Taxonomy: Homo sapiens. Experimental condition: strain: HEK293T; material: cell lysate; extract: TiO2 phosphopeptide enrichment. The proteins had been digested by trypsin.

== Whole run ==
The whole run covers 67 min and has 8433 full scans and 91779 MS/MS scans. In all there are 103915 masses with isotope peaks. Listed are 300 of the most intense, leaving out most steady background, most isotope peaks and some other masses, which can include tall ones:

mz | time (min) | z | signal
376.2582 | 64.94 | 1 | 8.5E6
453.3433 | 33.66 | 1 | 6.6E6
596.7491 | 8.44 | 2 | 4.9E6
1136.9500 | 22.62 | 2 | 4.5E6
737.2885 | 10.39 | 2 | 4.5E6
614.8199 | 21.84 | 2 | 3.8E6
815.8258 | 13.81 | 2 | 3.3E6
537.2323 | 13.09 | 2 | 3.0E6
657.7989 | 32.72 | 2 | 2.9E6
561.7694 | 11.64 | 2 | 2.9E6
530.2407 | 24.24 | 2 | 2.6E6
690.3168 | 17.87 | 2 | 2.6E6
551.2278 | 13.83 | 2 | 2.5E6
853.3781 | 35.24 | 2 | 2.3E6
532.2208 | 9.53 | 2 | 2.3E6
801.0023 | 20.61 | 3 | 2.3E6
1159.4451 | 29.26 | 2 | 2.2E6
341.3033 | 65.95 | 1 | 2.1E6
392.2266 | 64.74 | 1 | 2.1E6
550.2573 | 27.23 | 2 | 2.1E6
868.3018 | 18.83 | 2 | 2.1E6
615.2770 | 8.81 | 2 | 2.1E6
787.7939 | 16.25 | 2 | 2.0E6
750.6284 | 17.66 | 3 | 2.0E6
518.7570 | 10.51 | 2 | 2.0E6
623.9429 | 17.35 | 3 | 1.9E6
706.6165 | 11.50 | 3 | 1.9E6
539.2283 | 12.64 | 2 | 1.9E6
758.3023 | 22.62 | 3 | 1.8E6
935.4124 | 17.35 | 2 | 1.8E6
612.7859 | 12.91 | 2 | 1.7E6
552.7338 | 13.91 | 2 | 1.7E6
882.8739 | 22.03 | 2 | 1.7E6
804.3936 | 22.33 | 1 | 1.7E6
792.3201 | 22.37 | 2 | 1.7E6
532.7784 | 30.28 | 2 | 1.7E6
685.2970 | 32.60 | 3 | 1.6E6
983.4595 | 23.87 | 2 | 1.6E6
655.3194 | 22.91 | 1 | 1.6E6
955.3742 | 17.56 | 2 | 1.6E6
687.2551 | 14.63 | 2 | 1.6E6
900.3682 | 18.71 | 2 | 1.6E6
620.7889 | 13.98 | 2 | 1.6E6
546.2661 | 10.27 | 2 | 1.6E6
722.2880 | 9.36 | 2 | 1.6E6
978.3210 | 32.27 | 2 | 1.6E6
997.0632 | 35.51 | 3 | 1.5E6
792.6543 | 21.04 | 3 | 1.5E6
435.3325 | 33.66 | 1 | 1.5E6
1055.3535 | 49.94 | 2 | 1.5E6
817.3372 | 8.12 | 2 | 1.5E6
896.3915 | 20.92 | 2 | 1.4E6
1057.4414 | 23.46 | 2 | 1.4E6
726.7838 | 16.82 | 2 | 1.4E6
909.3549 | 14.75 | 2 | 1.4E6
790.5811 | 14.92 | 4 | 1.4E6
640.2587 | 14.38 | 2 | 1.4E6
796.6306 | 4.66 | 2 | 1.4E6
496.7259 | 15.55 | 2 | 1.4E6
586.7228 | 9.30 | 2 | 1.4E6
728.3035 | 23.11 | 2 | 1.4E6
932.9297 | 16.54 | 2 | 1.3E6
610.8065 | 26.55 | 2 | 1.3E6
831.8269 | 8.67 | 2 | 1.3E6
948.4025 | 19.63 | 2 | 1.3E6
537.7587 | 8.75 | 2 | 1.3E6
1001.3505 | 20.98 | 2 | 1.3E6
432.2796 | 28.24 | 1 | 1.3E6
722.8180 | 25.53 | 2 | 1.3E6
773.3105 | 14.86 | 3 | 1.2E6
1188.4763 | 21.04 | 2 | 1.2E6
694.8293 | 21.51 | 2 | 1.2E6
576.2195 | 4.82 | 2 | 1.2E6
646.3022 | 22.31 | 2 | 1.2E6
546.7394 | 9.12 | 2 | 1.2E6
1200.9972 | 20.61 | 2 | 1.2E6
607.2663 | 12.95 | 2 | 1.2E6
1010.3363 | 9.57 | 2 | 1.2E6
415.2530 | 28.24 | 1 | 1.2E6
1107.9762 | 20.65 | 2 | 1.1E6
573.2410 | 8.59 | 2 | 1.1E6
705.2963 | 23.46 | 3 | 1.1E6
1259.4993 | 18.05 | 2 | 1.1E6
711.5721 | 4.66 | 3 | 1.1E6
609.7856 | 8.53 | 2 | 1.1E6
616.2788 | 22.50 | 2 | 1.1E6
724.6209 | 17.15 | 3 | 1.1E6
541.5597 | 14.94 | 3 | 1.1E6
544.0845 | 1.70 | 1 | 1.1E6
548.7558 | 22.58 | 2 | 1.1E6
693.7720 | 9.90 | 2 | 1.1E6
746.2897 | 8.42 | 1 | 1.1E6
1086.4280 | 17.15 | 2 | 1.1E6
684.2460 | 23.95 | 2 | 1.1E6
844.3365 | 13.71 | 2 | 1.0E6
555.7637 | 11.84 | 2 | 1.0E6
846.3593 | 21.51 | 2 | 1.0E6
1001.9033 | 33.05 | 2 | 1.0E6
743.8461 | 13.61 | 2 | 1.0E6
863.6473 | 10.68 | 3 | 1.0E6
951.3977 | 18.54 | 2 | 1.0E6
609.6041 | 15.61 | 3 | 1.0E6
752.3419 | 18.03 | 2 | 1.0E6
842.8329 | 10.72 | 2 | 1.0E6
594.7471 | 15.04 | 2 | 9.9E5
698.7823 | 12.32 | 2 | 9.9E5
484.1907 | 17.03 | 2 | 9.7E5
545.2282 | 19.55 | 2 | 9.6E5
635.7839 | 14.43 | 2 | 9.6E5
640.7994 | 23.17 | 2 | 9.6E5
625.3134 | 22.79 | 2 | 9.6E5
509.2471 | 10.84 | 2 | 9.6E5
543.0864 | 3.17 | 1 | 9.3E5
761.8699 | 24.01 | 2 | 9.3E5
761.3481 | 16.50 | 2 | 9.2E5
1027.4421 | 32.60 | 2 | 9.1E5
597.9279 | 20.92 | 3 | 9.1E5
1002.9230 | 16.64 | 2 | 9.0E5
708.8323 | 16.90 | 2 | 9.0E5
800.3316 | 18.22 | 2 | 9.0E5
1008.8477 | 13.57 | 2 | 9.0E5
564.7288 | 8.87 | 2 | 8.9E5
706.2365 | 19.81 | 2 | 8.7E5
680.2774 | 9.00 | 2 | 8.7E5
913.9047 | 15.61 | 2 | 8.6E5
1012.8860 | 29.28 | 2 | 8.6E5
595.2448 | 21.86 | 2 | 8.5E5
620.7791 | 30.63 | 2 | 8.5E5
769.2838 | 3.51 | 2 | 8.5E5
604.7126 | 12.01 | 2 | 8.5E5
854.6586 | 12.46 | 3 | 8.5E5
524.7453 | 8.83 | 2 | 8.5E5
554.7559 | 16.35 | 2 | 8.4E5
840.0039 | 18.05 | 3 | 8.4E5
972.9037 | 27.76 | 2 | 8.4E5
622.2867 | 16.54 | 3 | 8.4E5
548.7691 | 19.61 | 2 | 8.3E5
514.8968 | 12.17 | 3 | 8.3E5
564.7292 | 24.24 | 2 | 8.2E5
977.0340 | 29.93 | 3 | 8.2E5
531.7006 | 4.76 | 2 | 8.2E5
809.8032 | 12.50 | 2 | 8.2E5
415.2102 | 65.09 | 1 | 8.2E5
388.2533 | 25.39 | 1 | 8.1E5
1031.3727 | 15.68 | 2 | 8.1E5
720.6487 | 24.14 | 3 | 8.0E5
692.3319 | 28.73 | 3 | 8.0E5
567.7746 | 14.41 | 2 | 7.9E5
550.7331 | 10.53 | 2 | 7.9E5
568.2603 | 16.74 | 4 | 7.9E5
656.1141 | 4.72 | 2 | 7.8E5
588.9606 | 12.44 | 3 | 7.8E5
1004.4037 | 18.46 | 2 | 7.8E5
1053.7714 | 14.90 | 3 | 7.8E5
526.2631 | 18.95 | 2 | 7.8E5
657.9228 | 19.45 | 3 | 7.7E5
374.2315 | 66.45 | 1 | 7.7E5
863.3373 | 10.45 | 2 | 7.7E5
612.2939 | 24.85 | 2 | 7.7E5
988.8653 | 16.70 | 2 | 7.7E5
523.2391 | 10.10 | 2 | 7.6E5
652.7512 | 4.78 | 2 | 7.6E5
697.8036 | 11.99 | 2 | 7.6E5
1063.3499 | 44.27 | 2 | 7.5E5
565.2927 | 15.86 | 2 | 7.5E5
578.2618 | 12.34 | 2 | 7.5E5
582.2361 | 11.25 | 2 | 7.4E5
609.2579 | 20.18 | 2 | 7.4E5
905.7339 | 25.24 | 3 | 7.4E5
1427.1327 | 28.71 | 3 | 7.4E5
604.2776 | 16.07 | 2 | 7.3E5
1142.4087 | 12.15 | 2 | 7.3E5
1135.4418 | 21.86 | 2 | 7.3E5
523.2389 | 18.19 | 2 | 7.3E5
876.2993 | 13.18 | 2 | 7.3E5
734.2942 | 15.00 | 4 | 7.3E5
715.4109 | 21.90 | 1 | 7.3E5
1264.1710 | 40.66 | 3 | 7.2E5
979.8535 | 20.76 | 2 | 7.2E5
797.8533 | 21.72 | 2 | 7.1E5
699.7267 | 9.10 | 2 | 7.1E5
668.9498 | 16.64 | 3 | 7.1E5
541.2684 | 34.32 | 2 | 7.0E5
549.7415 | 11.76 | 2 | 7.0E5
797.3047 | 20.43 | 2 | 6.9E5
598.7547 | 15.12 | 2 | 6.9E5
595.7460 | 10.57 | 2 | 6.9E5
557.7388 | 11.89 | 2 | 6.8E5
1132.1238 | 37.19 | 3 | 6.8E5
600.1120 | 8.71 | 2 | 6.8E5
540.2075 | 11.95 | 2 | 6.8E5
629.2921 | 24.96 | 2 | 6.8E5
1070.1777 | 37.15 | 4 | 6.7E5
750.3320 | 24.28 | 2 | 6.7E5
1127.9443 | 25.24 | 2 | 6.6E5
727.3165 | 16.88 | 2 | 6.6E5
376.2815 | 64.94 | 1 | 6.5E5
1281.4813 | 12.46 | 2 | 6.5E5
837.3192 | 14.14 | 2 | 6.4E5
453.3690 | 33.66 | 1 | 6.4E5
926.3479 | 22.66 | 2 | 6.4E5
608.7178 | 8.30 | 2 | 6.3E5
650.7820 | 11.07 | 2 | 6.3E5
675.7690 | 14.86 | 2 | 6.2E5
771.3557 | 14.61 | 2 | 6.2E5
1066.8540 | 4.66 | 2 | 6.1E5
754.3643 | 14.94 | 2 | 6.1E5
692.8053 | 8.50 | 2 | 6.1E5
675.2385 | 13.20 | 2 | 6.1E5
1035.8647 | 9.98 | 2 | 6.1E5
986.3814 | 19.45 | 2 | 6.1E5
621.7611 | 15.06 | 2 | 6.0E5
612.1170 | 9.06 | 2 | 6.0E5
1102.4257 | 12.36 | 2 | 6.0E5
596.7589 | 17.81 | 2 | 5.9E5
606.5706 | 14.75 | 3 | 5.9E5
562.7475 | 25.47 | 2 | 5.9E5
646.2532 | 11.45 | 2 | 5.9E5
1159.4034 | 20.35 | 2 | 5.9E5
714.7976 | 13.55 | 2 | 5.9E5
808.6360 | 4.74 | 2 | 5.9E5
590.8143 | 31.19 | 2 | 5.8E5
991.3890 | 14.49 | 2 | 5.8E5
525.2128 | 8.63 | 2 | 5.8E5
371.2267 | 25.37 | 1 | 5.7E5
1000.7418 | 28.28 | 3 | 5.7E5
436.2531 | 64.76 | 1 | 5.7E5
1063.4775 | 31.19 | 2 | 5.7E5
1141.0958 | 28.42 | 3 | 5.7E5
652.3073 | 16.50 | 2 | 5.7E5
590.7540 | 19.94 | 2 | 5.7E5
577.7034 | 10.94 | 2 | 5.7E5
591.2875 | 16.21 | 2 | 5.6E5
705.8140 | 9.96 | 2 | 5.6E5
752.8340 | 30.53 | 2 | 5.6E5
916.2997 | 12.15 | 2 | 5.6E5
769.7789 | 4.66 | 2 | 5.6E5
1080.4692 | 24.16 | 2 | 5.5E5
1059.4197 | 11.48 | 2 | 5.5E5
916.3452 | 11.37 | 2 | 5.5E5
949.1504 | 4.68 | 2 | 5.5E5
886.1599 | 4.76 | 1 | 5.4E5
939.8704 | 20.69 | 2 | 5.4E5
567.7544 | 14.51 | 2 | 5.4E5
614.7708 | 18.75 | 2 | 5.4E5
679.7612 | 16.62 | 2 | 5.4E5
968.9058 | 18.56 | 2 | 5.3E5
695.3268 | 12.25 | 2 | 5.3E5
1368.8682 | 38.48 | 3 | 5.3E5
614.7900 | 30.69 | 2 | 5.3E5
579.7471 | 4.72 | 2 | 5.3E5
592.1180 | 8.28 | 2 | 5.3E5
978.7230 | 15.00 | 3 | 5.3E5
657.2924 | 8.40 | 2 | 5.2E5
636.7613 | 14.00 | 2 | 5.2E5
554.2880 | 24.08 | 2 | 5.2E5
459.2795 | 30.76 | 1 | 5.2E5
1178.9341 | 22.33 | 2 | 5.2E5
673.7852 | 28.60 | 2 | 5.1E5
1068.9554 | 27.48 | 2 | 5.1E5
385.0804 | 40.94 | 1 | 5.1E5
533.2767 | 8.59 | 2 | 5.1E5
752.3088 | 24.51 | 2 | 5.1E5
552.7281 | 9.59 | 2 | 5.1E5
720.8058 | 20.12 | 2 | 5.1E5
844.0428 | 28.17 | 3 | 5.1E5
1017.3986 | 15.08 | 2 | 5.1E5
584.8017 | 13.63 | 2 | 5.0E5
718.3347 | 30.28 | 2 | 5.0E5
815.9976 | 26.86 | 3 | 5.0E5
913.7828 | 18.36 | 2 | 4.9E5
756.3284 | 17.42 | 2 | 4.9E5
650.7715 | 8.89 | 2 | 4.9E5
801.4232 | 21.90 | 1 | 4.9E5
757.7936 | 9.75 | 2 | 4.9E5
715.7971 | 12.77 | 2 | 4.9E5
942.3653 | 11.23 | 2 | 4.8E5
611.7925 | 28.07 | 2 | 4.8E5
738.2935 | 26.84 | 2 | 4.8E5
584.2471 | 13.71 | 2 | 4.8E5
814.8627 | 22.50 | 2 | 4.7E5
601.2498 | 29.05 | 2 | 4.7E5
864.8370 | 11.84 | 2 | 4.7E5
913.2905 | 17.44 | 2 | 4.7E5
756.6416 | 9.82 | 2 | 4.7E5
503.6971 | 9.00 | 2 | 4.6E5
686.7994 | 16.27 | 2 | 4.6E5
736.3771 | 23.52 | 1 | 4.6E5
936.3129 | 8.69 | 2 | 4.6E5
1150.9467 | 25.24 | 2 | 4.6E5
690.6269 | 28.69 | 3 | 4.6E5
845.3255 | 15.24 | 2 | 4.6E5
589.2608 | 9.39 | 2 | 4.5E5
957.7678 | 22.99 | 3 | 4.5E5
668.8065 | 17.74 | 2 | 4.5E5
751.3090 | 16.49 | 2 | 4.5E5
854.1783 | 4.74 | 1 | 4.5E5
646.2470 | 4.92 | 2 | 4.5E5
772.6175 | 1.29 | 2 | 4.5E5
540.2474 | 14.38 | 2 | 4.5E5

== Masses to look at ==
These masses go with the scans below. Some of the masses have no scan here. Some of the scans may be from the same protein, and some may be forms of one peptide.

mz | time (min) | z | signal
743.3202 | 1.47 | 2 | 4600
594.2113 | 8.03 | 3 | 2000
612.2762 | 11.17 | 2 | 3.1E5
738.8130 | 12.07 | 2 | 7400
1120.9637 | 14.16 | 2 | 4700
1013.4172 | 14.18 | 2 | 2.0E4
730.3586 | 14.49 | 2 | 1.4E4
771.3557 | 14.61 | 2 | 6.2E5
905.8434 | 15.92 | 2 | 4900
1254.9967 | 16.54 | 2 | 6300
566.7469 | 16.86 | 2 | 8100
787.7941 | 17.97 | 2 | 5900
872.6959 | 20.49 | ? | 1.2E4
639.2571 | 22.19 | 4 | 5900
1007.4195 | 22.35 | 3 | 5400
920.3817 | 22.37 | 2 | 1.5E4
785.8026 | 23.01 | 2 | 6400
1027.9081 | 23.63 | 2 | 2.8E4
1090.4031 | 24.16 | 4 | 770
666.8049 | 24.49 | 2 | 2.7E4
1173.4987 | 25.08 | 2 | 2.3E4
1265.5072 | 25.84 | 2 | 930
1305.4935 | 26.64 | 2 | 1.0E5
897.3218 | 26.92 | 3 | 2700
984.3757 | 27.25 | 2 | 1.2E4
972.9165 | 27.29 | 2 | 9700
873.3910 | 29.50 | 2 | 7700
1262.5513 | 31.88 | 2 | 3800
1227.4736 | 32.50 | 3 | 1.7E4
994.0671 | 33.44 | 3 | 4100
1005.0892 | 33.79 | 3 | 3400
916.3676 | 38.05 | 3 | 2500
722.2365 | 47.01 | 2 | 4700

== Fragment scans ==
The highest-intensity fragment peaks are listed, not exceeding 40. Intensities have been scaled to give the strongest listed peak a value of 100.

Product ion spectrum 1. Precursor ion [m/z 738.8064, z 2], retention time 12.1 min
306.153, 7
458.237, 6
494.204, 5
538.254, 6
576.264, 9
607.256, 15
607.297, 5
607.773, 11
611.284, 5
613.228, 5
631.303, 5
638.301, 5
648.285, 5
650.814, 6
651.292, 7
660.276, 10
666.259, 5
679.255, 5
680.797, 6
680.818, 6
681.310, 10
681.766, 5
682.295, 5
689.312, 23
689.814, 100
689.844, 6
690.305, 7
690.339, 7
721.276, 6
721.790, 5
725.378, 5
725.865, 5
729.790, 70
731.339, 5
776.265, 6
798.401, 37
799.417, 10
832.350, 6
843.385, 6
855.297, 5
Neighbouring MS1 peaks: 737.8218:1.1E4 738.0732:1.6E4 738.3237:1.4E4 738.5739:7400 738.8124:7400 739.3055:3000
ID: S[Phospho]ASSEHPPGPSESK
Est. probability: 55%
Not ruled out: SAS[Phospho]SEHPPGPSESK, 15%; SASS[Phospho]EHPPGPSESK, 15%
Peaks accounted for, taking the likeliest candidate: 798.40 is y8+, 576.26 is y11++, 776.27 is b7+, 611.28 is y12-NH3++, 855.30 is b8-H2O+, 832.35 is b9-H3PO4+, 613.23 is b12-H2O++, 689.81 is prec-H3PO4++, 729.79 is prec-H2O++

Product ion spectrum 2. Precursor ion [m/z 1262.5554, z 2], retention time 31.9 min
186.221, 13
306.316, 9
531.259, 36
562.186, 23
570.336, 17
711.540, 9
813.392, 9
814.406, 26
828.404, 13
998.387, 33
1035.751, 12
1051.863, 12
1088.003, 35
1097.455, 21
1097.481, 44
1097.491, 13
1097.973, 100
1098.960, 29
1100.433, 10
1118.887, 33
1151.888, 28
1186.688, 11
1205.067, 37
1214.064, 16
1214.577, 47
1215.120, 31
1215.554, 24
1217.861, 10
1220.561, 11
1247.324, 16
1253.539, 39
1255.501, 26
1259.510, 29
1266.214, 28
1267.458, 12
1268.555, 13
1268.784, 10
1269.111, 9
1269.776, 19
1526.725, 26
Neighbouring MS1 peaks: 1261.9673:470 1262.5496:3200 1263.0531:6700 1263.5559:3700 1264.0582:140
ID: LGLGLDDESNNQQAAATQS[Phospho]PGDSR
Est. probability: 55%
Not ruled out: none in contention
Peaks accounted for: 531.26 is y5+, 998.39 is y9+, 813.39 is b8+, 1526.73 is b15+, 1253.54 is prec-H2O++

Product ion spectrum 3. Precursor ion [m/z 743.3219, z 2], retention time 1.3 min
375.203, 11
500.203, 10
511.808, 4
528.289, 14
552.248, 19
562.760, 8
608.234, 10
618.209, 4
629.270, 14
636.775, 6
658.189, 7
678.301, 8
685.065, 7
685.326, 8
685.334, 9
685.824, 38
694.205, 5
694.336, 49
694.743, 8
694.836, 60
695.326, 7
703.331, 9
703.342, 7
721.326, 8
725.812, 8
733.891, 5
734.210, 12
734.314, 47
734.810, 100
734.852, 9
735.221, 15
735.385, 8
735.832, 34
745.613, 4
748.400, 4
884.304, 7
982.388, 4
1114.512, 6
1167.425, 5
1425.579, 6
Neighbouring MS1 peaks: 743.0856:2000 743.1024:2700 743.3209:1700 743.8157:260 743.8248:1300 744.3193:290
ID: QRKDS[Phospho]ASEEEAR
Est. probability: 55%
Not ruled out: QRKDSAS[Phospho]EEEAR, 35%
Peaks accounted for, taking the likeliest candidate: 375.20 is y3+, 528.29 is b4+, 982.39 is b8+, 552.25 is y10-H3PO4++, 694.34 is prec-H3PO4++, 734.31 is prec-H2O++, 734.81 is prec-NH3++, 694.84 is prec-H3PO4++ isotope

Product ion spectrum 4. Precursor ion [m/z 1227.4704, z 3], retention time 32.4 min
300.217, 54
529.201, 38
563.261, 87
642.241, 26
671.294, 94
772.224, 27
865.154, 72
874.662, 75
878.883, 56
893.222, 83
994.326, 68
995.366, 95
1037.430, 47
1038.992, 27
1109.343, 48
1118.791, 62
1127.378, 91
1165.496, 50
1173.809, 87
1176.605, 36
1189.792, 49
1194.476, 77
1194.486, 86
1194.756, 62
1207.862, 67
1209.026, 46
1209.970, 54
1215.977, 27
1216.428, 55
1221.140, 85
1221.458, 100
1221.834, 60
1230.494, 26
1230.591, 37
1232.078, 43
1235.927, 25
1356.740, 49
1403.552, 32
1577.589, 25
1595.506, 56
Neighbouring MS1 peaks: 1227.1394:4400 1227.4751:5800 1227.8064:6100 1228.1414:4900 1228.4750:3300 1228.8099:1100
ID: unknown

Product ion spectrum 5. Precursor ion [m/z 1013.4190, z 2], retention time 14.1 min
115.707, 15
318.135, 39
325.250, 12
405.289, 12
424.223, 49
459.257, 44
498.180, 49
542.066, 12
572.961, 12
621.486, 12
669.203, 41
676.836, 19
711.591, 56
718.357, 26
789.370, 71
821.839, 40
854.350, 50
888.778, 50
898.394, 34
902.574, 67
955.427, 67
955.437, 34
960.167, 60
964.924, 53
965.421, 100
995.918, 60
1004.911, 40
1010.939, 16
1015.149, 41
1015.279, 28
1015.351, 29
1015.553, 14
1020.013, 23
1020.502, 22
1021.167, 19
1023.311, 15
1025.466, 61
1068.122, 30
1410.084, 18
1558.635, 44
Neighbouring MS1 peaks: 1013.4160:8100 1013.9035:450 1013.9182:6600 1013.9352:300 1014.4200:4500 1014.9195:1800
ID: TESSPSEASQHS[Phospho]MQSPQK
Est. probability: 35%
Not ruled out: T[Phospho]ESSPSEASQHSMQSPQK, 10%; TESSPSEAS[Phospho]QHSMQSPQK, 5%
Peaks accounted for, taking the likeliest candidate: 459.26 is y4+, 718.36 is y6+, 318.14 is b3+, 1004.91 is prec-NH3++

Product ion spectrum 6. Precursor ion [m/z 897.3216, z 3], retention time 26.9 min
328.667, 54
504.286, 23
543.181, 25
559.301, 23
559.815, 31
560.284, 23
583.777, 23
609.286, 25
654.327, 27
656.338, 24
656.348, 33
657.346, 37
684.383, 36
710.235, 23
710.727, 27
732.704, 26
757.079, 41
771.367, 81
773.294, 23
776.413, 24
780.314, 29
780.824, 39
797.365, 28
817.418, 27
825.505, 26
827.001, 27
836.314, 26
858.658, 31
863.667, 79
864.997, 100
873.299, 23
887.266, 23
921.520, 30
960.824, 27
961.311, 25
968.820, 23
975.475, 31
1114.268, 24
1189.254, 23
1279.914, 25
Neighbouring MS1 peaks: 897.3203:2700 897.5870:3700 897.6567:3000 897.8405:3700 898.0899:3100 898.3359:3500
ID: NY[Phospho]AGEEEEEGSGSS[Phospho]EGFDPPATDR
Est. probability: 25%
Not ruled out: NYAGEEEEEGS[Phospho]GSS[Phospho]EGFDPPATDR, 15%; NYAGEEEEEGSGS[Phospho]S[Phospho]EGFDPPATDR, 10%
Peaks accounted for, taking the likeliest candidate: 656.34 is y6+, 328.67 is y6++, 771.37 is y7+, 780.31 is y15++, 836.31 is y16-NH3++

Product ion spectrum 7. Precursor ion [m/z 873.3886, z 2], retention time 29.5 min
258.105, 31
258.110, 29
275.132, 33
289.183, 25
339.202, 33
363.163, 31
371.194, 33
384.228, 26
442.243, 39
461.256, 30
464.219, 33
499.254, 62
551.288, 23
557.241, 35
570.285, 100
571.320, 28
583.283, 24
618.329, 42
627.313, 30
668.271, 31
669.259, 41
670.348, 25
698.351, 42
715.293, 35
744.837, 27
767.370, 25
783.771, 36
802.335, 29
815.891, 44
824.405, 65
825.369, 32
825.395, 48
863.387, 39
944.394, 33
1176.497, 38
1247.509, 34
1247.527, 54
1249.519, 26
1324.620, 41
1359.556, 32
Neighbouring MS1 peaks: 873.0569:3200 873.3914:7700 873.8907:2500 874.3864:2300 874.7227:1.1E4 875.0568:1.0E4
ID: ADALQAGASQFETS[Phospho]AAK
Est. probability: 65%
Not ruled out: ADALQAGASQFET[Phospho]SAAK, 30%
Peaks accounted for, taking the likeliest candidate: 289.18 is y3+, 557.24 is y5+, 1176.50 is y11+, 1247.53 is y12+, 744.84 is y14++, 258.11 is b3+, 371.19 is b4+, 499.25 is b5+, 570.29 is b6+, 627.31 is b7+, 698.35 is b8+, 668.27 is y6-H2O+, 669.26 is y6-NH3+, 944.39 is y8-NH3+, 767.37 is b9-H2O+, 824.41 is prec-H3PO4++, 384.23 is ALQA internal

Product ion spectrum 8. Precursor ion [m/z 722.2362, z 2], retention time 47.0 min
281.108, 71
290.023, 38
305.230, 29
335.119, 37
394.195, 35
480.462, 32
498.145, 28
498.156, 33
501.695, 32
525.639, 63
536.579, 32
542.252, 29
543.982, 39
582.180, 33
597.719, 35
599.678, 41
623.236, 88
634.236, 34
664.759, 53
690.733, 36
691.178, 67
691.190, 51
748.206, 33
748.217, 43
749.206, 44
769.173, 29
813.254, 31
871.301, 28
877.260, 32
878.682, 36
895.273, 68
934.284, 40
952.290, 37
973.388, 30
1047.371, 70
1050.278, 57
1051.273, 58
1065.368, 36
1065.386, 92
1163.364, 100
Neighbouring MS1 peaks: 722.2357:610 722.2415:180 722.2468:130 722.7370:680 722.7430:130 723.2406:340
ID: ES[Phospho]DDDM[Oxidation]GFGLFD
Est. probability: 90%
Not ruled out: none in contention
Peaks accounted for: 281.11 is y2+, 394.20 is y3+, 1050.28 is b9+, 1163.36 is b10+, 691.19 is b6-H3PO4+, 748.21 is b7-H3PO4+, 895.27 is b8-H3PO4+, 952.29 is b9-H3PO4+, 1065.39 is b10-H3PO4+, 1051.27 is b9+ isotope

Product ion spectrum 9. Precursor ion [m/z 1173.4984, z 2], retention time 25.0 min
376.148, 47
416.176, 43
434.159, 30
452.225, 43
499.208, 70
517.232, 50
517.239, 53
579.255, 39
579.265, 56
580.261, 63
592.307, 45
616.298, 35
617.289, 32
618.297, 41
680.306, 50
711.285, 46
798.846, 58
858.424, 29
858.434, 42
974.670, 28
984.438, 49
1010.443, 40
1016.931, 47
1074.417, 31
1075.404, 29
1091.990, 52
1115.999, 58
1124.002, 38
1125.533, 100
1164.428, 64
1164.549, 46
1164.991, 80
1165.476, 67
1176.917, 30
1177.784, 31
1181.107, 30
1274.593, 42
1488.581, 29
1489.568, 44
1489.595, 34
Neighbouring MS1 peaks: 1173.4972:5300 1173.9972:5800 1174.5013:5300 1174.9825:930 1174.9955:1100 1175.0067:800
ID: AAGDTTVIENSDVS[Phospho]PETESSEK
Est. probability: 80%
Not ruled out: AAGDTTVIENS[Phospho]DVSPETESSEK, 10%
Peaks accounted for, taking the likeliest candidate: 579.27 is y5+, 680.31 is y6+, 1488.58 is y13+, 416.18 is b5+, 517.23 is b6+, 616.30 is b7+, 858.42 is b9+, 1164.99 is prec-NH3++, 1489.60 is y13+ isotope

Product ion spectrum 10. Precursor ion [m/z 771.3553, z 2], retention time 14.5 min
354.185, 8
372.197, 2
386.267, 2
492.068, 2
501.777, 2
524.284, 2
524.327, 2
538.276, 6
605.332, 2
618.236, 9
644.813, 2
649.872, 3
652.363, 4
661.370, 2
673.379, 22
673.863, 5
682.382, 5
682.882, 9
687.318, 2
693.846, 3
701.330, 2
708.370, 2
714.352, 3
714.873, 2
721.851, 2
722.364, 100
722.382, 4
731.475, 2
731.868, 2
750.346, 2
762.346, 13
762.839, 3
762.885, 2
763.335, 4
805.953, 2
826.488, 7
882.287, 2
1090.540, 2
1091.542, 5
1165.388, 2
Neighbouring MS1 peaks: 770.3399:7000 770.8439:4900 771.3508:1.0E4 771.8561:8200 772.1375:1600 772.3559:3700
ID: RQS[Phospho]PS[Phospho]PSTRPIR
Est. probability: 55%
Not ruled out: none in contention
Peaks accounted for: 826.49 is y7+, 1090.54 is y9+, 524.33 is y4-NH3+, 354.19 is b3-H3PO4+, 618.24 is b5-H3PO4+, 882.29 is b7-H2O+, 722.36 is prec-H3PO4++, 762.35 is prec-H2O++, 762.84 is prec-NH3++, 763.34 is prec-NH3++ isotope

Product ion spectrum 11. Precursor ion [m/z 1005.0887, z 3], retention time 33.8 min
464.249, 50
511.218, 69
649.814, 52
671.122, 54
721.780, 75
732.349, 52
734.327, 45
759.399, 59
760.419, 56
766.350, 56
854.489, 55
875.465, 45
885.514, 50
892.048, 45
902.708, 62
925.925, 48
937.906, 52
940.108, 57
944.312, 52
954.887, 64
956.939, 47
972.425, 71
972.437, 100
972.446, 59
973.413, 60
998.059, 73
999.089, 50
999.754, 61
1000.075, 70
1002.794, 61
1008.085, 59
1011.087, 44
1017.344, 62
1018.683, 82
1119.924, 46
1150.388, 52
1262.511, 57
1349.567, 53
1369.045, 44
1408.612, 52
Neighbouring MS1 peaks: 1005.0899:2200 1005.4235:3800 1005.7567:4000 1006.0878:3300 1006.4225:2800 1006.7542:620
ID: YLVDGTKPNAGSEEIS[Phospho]S[Phospho]EDDELVEEK
Est. probability: 20%
Not ruled out: YLVDGTKPNAGS[Phospho]EEISS[Phospho]EDDELVEEK, 10%; YLVDGT[Phospho]KPNAGSEEISS[Phospho]EDDELVEEK, 10%; YLVDGTKPNAGS[Phospho]EEIS[Phospho]SEDDELVEEK, 10%
Peaks accounted for, taking the likeliest candidate: 1369.05 is y24++, 954.89 is b17++, 759.40 is b7-H2O+, 972.43 is prec-H3PO4+++, 999.09 is prec-H2O+++

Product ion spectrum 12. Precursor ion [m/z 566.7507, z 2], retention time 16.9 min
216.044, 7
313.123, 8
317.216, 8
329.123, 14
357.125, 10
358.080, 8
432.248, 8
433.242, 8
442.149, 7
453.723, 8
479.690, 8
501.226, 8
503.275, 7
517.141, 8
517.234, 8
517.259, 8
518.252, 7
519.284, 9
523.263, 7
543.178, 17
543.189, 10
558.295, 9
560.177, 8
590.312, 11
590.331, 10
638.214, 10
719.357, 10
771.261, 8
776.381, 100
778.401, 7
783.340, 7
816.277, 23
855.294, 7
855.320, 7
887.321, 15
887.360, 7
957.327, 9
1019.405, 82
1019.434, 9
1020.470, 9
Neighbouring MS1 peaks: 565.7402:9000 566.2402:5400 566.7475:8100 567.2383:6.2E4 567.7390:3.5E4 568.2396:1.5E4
ID: IY[Phospho]GESADAVK
Est. probability: 99%
Not ruled out: none in contention
Peaks accounted for: 317.22 is y3+, 432.25 is y4+, 503.28 is y5+, 590.31 is y6+, 719.36 is y7+, 776.38 is y8+, 1019.41 is y9+, 357.13 is b2+, 543.19 is b4+, 816.28 is b7+, 887.32 is b8+, 329.12 is a2+, 216.04 is imm(Y(ph))

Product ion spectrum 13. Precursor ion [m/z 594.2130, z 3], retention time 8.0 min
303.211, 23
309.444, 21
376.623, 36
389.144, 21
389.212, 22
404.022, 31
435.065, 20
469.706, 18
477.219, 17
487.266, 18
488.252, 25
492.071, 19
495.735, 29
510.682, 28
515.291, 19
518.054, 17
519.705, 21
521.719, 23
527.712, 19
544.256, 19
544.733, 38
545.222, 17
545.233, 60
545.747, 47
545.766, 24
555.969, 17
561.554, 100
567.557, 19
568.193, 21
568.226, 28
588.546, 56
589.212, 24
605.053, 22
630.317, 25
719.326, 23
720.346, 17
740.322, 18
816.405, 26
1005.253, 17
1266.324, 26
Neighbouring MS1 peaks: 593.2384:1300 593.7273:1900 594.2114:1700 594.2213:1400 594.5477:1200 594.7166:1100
ID: no reliable match

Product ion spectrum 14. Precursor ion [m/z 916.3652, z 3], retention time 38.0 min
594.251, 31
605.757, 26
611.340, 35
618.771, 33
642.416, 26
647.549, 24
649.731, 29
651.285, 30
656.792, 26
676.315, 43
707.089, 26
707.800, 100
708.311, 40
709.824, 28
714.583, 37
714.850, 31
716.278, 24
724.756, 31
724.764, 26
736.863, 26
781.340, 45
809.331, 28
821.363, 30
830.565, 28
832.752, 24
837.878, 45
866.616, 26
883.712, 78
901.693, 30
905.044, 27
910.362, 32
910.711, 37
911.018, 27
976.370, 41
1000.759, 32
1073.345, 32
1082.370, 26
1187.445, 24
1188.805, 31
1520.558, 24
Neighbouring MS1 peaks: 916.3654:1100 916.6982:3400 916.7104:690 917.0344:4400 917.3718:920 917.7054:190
ID: PVENKDDDDSIADFLNS[Phospho]DEEEDR
Est. probability: 35%
Not ruled out: none in contention
Peaks accounted for: 1073.35 is y8+, 724.76 is y11++, 707.80 is b13++, 781.34 is b14++, 837.88 is b15++, 605.76 is b11-H2O++, 883.71 is prec-H3PO4+++, 910.36 is prec-H2O+++

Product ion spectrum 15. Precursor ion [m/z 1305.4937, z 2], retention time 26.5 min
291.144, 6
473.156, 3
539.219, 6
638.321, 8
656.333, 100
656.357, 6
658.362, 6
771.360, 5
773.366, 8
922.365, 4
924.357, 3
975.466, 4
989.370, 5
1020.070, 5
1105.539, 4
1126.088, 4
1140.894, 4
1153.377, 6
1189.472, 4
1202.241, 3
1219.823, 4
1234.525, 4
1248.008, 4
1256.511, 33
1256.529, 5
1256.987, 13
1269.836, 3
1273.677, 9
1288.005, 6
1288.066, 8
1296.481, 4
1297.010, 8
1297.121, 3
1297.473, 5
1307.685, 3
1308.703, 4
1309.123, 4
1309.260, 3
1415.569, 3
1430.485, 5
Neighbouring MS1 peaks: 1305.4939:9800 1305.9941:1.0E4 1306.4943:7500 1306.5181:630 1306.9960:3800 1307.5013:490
ID: NYAGEEEEEGSGSS[Phospho]EGFDPPATDR
Est. probability: 30%
Not ruled out: NYAGEEEEEGSGS[Phospho]SEGFDPPATDR, 20%; NYAGEEEEEGS[Phospho]GSSEGFDPPATDR, 5%; NY[Phospho]AGEEEEEGSGSSEGFDPPATDR, 5%
Peaks accounted for, taking the likeliest candidate: 656.33 is y6+, 771.36 is y7+, 975.47 is y9+, 1415.57 is y13+, 638.32 is y6-H2O+, 1256.51 is prec-H3PO4++, 1296.48 is prec-H2O++

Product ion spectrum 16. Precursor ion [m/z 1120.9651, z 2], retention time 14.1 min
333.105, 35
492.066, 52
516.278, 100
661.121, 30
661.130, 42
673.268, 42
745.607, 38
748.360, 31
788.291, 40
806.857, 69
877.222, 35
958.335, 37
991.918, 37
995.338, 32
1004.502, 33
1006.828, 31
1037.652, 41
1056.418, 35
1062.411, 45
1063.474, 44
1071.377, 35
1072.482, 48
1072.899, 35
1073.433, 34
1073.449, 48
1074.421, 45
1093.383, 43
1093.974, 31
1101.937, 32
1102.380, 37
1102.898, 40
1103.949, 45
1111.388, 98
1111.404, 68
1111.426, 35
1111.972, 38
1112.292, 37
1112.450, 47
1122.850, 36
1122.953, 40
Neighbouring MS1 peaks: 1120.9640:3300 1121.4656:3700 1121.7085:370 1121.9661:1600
ID: EEEDQPSTSATQSS[Phospho]PAPGQSK
Est. probability: 40%
Not ruled out: EEEDQPSTSATQS[Phospho]SPAPGQSK, 20%
Peaks accounted for, taking the likeliest candidate: 516.28 is y5+, 991.92 is y19++, 1074.42 is b10+, 1056.42 is b10-H2O+, 1111.97 is prec-H2O++, 1112.45 is prec-NH3++

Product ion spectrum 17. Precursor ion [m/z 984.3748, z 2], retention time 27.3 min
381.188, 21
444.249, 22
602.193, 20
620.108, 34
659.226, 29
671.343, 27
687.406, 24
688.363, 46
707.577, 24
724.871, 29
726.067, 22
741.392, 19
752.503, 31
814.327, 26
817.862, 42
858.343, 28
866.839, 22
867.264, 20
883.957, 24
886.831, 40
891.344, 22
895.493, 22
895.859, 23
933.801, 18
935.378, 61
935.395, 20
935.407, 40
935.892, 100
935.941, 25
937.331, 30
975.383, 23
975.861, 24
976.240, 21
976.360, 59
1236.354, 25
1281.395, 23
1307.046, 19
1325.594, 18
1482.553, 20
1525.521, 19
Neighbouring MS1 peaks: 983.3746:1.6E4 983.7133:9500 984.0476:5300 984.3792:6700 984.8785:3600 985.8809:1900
ID: none found

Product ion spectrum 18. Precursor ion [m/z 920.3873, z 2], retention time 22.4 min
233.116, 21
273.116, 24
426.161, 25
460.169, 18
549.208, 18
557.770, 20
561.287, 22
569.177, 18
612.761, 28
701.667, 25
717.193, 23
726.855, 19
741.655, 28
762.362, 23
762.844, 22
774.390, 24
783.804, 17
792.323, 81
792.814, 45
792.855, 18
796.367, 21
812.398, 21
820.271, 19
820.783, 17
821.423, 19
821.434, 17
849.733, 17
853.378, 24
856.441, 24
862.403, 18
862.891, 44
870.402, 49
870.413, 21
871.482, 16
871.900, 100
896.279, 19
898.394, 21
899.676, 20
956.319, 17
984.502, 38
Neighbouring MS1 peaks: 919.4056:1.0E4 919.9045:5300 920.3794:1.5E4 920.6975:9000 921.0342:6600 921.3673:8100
ID: NSATS[Phospho]ADEQPHIGNYR
Est. probability: 25%
Not ruled out: NSAT[Phospho]SADEQPHIGNYR, 20%; NS[Phospho]ATSADEQPHIGNYR, 15%
Peaks accounted for, taking the likeliest candidate: 856.44 is y7+, 984.50 is y8+, 273.12 is b3+

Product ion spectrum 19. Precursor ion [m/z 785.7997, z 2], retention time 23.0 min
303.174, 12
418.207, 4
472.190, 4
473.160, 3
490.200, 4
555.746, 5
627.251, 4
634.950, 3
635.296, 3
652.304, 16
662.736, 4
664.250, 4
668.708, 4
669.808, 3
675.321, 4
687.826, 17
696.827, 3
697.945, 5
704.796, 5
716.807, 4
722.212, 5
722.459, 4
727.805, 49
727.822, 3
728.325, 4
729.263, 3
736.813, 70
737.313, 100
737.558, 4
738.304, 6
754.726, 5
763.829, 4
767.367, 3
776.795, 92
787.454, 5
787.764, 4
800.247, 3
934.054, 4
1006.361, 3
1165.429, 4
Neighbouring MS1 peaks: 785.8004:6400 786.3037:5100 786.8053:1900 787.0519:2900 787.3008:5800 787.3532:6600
ID: ERS[Phospho]IS[Phospho]ADSFDQR
Est. probability: 85%
Not ruled out: none in contention
Peaks accounted for: 303.17 is y2+, 418.21 is y3+, 652.30 is y5+, 736.81 is prec-H3PO4++, 776.80 is prec-H2O++, 737.31 is prec-H3PO4++ isotope

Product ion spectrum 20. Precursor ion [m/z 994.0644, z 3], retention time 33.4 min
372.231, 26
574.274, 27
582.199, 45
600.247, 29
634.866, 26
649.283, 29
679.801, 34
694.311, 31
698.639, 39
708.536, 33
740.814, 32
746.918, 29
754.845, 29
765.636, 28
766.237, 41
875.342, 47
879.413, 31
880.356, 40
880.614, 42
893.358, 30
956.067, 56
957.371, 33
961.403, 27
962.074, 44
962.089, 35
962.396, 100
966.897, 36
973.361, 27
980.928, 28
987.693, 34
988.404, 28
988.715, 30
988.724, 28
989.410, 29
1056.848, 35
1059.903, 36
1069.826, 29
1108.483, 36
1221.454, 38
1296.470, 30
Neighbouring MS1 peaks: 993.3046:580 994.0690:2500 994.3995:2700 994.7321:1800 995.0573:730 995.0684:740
ID: unassigned

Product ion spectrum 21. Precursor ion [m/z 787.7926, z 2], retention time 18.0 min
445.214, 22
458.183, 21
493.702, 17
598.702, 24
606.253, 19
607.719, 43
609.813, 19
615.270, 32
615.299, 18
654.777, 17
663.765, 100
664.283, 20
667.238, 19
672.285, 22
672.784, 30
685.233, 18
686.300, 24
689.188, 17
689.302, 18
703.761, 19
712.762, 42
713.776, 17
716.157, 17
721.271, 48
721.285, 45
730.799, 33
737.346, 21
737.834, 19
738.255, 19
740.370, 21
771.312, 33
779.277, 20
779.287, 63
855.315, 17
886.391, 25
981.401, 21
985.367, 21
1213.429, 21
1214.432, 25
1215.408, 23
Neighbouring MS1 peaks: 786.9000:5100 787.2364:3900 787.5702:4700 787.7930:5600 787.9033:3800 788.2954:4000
ID: KETES[Phospho]EAEDNLDD
Est. probability: 80%
Not ruled out: KET[Phospho]ESEAEDNLDD, 15%
Peaks accounted for, taking the likeliest candidate: 855.32 is b7+, 1213.43 is b10+, 663.77 is b11++, 721.27 is b12++, 458.18 is y4-H2O+, 686.30 is b6-H3PO4+, 886.39 is b8-H3PO4+, 598.70 is b10-NH3++, 672.29 is b12-H3PO4++, 712.76 is b12-NH3++, 779.28 is prec-NH3++, 672.78 is b12-H3PO4++ isotope, 1214.43 is b10+ isotope

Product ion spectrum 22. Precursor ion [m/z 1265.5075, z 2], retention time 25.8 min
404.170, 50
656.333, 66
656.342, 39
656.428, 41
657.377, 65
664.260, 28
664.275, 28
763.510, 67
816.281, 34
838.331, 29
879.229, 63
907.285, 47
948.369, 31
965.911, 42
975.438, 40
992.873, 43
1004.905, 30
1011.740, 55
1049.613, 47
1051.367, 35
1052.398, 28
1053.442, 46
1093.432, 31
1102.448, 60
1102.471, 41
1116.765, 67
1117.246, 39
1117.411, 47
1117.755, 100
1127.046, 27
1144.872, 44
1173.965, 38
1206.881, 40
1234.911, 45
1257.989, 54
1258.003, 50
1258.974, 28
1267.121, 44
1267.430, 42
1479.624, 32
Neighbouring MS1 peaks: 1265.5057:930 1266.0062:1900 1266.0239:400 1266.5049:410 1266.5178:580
ID: NYAGEEEEEGSGSSEGFDPPATDR
Est. probability: 60%
Not ruled out: none in contention
Peaks accounted for: 656.33 is y6+, 975.44 is y9+, 1479.62 is y15+, 664.26 is b6+, 1051.37 is b9+

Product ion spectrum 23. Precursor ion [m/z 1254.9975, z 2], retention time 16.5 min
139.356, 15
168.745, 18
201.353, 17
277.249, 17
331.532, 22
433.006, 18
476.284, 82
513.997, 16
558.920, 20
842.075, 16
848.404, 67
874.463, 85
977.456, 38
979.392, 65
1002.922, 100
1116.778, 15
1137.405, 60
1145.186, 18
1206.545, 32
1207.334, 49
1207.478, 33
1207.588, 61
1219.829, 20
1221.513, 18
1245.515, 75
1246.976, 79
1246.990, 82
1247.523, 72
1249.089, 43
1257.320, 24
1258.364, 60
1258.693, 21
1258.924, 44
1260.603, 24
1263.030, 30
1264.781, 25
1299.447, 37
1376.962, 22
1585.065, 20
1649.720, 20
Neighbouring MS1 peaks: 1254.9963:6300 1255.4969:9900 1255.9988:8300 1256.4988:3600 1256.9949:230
ID: NQSGATTSSGDTES[Phospho]EEGEGETTVR
Est. probability: 30%
Not ruled out: NQSGATTSSGDT[Phospho]ESEEGEGETTVR, 10%; NQSGATTS[Phospho]SGDTESEEGEGETTVR, 10%; NQSGATTSS[Phospho]GDTESEEGEGETTVR, 5%
Peaks accounted for, taking the likeliest candidate: 476.28 is y4+, 848.40 is y8+, 977.46 is y9+

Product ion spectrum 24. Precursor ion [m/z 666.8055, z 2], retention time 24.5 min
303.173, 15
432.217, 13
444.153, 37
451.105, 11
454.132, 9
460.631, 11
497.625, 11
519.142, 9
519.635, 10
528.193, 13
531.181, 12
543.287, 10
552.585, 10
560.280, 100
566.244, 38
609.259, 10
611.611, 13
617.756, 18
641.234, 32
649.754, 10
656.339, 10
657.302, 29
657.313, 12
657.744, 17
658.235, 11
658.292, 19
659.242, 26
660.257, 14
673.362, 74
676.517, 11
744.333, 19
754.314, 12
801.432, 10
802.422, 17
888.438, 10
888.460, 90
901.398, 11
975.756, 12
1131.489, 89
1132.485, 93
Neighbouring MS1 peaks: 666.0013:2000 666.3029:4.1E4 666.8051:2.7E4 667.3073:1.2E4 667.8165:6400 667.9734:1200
ID: EIEREEDEQR
Est. probability: 40%
Not ruled out: none in contention
Peaks accounted for: 303.17 is y2+, 432.22 is y3+, 657.31 is b5+, 901.40 is b7+, 658.29 is prec-NH3++

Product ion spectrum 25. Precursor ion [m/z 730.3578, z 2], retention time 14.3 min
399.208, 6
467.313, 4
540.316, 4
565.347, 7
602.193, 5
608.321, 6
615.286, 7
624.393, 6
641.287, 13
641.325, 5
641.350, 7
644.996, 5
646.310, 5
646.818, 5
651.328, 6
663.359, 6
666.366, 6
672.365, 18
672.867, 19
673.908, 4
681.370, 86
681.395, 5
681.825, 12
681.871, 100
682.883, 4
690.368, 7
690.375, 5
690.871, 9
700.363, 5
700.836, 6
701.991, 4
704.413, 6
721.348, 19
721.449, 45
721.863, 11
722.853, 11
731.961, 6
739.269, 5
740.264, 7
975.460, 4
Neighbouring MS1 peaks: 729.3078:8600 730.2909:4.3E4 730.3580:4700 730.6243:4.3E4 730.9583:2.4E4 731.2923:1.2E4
ID: APQTSSS[Phospho]PPPVRR
Est. probability: 75%
Not ruled out: APQTSS[Phospho]SPPPVRR, 5%
Peaks accounted for, taking the likeliest candidate: 624.39 is y5+, 721.45 is y6+, 975.46 is y8+, 646.31 is y11++, 739.27 is b7+, 704.41 is y6-NH3+, 641.29 is b7-H3PO4+, 681.37 is prec-H3PO4++, 721.35 is prec-H2O++, 646.82 is y11++ isotope, 681.87 is prec-H3PO4++ isotope

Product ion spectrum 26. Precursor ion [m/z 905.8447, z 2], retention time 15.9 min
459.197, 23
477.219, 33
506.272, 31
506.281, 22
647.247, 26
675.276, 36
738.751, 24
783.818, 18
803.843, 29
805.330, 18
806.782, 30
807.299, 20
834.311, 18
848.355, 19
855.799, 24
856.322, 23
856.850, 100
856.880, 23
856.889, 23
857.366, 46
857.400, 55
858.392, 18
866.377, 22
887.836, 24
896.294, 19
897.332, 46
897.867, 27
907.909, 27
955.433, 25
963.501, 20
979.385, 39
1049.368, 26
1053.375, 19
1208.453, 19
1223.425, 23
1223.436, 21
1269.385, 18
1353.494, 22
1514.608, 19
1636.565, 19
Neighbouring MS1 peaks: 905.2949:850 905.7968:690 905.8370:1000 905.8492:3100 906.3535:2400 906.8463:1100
ID: TPTC[Carbamidomethyl]QSSTDC[Carbamidomethyl]S[Phospho]PYAR
Est. probability: 80%
Not ruled out: TPTC[Carbamidomethyl]QSST[Phospho]DC[Carbamidomethyl]SPYAR, 5%
Peaks accounted for, taking the likeliest candidate: 506.27 is y4+, 1049.37 is y8+, 1223.44 is y10+, 806.78 is y13++, 675.28 is b6+, 1636.57 is b14+, 1514.61 is y13-H3PO4+, 856.85 is prec-H3PO4++, 897.33 is prec-NH3++

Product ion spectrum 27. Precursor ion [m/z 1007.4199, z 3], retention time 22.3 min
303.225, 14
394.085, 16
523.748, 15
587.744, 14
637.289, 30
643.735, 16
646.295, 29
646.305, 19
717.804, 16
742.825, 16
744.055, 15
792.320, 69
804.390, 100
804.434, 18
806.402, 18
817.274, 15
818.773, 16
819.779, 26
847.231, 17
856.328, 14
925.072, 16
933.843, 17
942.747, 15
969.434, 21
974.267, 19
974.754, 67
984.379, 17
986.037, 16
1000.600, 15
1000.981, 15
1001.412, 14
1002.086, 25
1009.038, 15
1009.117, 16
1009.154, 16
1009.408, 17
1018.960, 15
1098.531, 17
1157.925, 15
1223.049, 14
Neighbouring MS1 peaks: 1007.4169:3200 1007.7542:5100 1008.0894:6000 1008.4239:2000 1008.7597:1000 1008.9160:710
ID: unassigned

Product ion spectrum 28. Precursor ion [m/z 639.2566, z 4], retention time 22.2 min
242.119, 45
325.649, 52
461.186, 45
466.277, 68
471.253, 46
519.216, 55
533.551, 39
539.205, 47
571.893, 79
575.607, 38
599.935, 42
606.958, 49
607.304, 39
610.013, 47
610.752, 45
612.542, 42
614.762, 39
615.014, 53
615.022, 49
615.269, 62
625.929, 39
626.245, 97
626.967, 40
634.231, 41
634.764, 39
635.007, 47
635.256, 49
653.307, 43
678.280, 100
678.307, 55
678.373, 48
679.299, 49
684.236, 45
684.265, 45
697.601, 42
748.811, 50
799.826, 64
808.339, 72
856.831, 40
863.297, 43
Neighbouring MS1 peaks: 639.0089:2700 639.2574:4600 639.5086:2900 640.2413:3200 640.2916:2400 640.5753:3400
ID: unassigned

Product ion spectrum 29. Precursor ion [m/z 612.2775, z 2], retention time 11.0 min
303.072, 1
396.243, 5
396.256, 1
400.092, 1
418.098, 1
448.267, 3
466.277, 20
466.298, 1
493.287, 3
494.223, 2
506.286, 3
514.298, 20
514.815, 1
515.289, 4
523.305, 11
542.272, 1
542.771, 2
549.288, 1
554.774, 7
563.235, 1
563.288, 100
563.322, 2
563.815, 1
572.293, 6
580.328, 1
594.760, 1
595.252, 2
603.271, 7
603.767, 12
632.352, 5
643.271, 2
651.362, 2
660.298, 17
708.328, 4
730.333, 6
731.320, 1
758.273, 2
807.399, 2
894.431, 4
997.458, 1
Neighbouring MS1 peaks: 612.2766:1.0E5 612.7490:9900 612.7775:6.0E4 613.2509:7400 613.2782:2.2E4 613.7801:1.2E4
ID: RRT[Phospho]PS[Phospho]PPPR
Est. probability: 90%
Not ruled out: none in contention
Peaks accounted for: 466.28 is y4+, 730.33 is y6+, 494.22 is b3+, 758.27 is b5+, 448.27 is y4-H2O+, 632.35 is y6-H3PO4+, 396.24 is b3-H3PO4+, 660.30 is b5-H3PO4+, 563.29 is prec-H3PO4++, 603.27 is prec-H2O++, 603.77 is prec-NH3++

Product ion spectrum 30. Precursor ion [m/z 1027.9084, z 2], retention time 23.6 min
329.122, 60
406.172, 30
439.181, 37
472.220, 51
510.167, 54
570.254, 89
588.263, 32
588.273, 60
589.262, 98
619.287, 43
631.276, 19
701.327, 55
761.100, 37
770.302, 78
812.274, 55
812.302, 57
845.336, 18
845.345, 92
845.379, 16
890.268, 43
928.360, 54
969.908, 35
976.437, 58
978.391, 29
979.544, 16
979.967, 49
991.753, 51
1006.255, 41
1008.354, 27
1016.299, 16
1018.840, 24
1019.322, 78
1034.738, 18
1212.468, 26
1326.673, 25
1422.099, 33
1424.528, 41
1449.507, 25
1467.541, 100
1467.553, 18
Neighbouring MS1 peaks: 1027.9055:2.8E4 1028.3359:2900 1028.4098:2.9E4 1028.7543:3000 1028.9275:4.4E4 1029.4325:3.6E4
ID: GGSSVEAPC[Carbamidomethyl]PSDVT[Phospho]PEDDR
Est. probability: 60%
Not ruled out: none in contention
Peaks accounted for: 631.28 is y5+, 812.27 is y6+, 1467.54 is y12+, 588.26 is b7+, 845.35 is b9+, 1424.53 is b14+, 1008.35 is y8-H2O+, 1449.51 is y12-H2O+, 570.25 is b7-H2O+

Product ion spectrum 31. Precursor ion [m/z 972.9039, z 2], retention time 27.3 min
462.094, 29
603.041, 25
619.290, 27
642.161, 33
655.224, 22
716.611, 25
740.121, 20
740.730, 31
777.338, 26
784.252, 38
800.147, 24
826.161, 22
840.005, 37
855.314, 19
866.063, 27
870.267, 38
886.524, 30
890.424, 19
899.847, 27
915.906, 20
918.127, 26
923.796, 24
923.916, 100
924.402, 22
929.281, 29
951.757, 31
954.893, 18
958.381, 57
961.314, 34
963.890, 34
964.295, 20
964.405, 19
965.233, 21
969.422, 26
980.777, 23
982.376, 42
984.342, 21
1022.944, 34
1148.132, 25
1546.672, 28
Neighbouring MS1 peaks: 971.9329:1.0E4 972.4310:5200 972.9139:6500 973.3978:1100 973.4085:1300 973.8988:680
ID: KETES[Phospho]EAEDNLDDLEK
Est. probability: 65%
Not ruled out: KET[Phospho]ESEAEDNLDDLEK, 25%
Peaks accounted for, taking the likeliest candidate: 619.29 is y5+, 655.22 is b5+, 855.31 is b7+, 984.34 is b8+, 899.85 is b15++, 923.92 is prec-H3PO4++, 963.89 is prec-H2O++, 964.41 is prec-NH3++

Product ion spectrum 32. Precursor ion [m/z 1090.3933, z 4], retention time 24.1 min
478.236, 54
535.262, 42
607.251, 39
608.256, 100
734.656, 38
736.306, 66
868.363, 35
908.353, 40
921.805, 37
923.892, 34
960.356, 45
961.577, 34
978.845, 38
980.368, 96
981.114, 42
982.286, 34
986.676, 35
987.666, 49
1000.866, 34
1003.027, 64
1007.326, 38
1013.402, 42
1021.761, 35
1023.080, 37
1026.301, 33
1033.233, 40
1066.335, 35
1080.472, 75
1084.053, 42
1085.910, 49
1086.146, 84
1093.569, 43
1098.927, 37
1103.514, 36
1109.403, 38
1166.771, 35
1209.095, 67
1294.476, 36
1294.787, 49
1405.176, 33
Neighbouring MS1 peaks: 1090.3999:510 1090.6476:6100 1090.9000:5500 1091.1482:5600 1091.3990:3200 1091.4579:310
ID: KDDSQS[Phospho]LADDSGKEEEDAEC[Carbamidomethyl]IDDDEEDEEDEEEDSEK
Est. probability: 30%
Not ruled out: KDDS[Phospho]QSLADDSGKEEEDAEC[Carbamidomethyl]IDDDEEDEEDEEEDSEK, 20%; KDDSQSLADDS[Phospho]GKEEEDAEC[Carbamidomethyl]IDDDEEDEEDEEEDSEK, 10%
Peaks accounted for, taking the likeliest candidate: 607.25 is y5+, 736.31 is y6+, 980.37 is y8+, 1109.40 is y9+, 978.85 is y16++, 1000.87 is b18++, 1084.05 is b28+++, 1294.48 is b33+++, 908.35 is b8-NH3+, 1085.91 is prec-H2O++++, 1086.15 is prec-NH3++++

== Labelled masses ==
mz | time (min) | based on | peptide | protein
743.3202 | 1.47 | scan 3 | QRKDS[Phospho]ASEEEAR (site uncertain) | LYAR
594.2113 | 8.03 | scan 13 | unknown | -
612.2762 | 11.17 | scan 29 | RRT[Phospho]PS[Phospho]PPPR | SRRM1
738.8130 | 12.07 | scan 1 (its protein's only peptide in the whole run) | S[Phospho]ASSEHPPGPSESK (site uncertain) | PLEKHA1 (rests on one peptide)
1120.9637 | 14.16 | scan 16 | EEEDQPSTSATQSS[Phospho]PAPGQSK (only a guess) | EP300, if the peptide is right
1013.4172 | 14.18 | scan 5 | TESSPSEASQHS[Phospho]MQSPQK (only a guess) | SCML2, if the peptide is right
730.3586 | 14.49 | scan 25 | APQTSSS[Phospho]PPPVRR (uncertain) | SRRM1, if the peptide is right
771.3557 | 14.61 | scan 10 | RQS[Phospho]PS[Phospho]PSTRPIR (uncertain) | SRRM1, if the peptide is right
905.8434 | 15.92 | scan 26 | TPTC[Carbamidomethyl]QSSTDC[Carbamidomethyl]S[Phospho]PYAR (site uncertain) | KIF20A
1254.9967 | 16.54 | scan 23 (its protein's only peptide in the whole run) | NQSGATTSSGDTES[Phospho]EEGEGETTVR (only a guess) | SLC45A4, if the peptide is right (rests on one peptide)
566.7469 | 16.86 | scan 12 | IY[Phospho]GESADAVK | FXR1
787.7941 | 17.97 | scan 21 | KETES[Phospho]EAEDNLDD (site uncertain) | SRRM1
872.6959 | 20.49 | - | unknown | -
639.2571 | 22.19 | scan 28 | unknown | -
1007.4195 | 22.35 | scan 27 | unknown | -
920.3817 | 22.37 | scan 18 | NSATS[Phospho]ADEQPHIGNYR (only a guess) | MARK2, if the peptide is right
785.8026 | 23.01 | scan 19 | ERS[Phospho]IS[Phospho]ADSFDQR | BCL9
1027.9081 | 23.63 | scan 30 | GGSSVEAPC[Carbamidomethyl]PSDVT[Phospho]PEDDR (uncertain) | KIAA1671, if the peptide is right
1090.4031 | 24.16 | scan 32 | KDDSQS[Phospho]LADDSGKEEEDAEC[Carbamidomethyl]IDDDEEDEEDEEEDSEK (only a guess) | ARID1B, if the peptide is right
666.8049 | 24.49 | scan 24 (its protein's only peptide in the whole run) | EIEREEDEQR (only a guess) | ARHGAP30, if the peptide is right (rests on one peptide)
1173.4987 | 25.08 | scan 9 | AAGDTTVIENSDVS[Phospho]PETESSEK (site uncertain) | KTN1
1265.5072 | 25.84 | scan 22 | NYAGEEEEEGSGSSEGFDPPATDR (uncertain) | YBX3, if the peptide is right
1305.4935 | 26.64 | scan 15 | NYAGEEEEEGSGSS[Phospho]EGFDPPATDR (only a guess) | YBX3, if the peptide is right
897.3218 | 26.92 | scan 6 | NY[Phospho]AGEEEEEGSGSS[Phospho]EGFDPPATDR (only a guess) | YBX3, if the peptide is right
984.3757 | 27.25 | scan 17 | unknown | -
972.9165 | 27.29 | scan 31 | KETES[Phospho]EAEDNLDDLEK (site uncertain) | SRRM1
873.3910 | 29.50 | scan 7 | ADALQAGASQFETS[Phospho]AAK (site uncertain) | VAMP3 (or a close relative)
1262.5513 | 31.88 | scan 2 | LGLGLDDESNNQQAAATQS[Phospho]PGDSR (uncertain) | EP300, if the peptide is right
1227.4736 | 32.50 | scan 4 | unknown | -
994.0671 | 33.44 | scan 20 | unknown | -
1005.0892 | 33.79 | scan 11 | YLVDGTKPNAGSEEIS[Phospho]S[Phospho]EDDELVEEK (only a guess) | AATF, if the peptide is right
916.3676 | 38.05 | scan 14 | PVENKDDDDSIADFLNS[Phospho]DEEEDR (only a guess) | ZNHIT3, if the peptide is right
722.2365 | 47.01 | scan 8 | ES[Phospho]DDDM[Oxidation]GFGLFD | RPLP2 (or a close relative)

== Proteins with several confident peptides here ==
- Scans 21, 29 and 31: 3 peptides of Serine/arginine repetitive matrix protein 1 (SRRM1, Q8IYB3). These scans cover residues 579-587 and 870-885 of its 904 residues. Scans 10 and 25 may belong here too.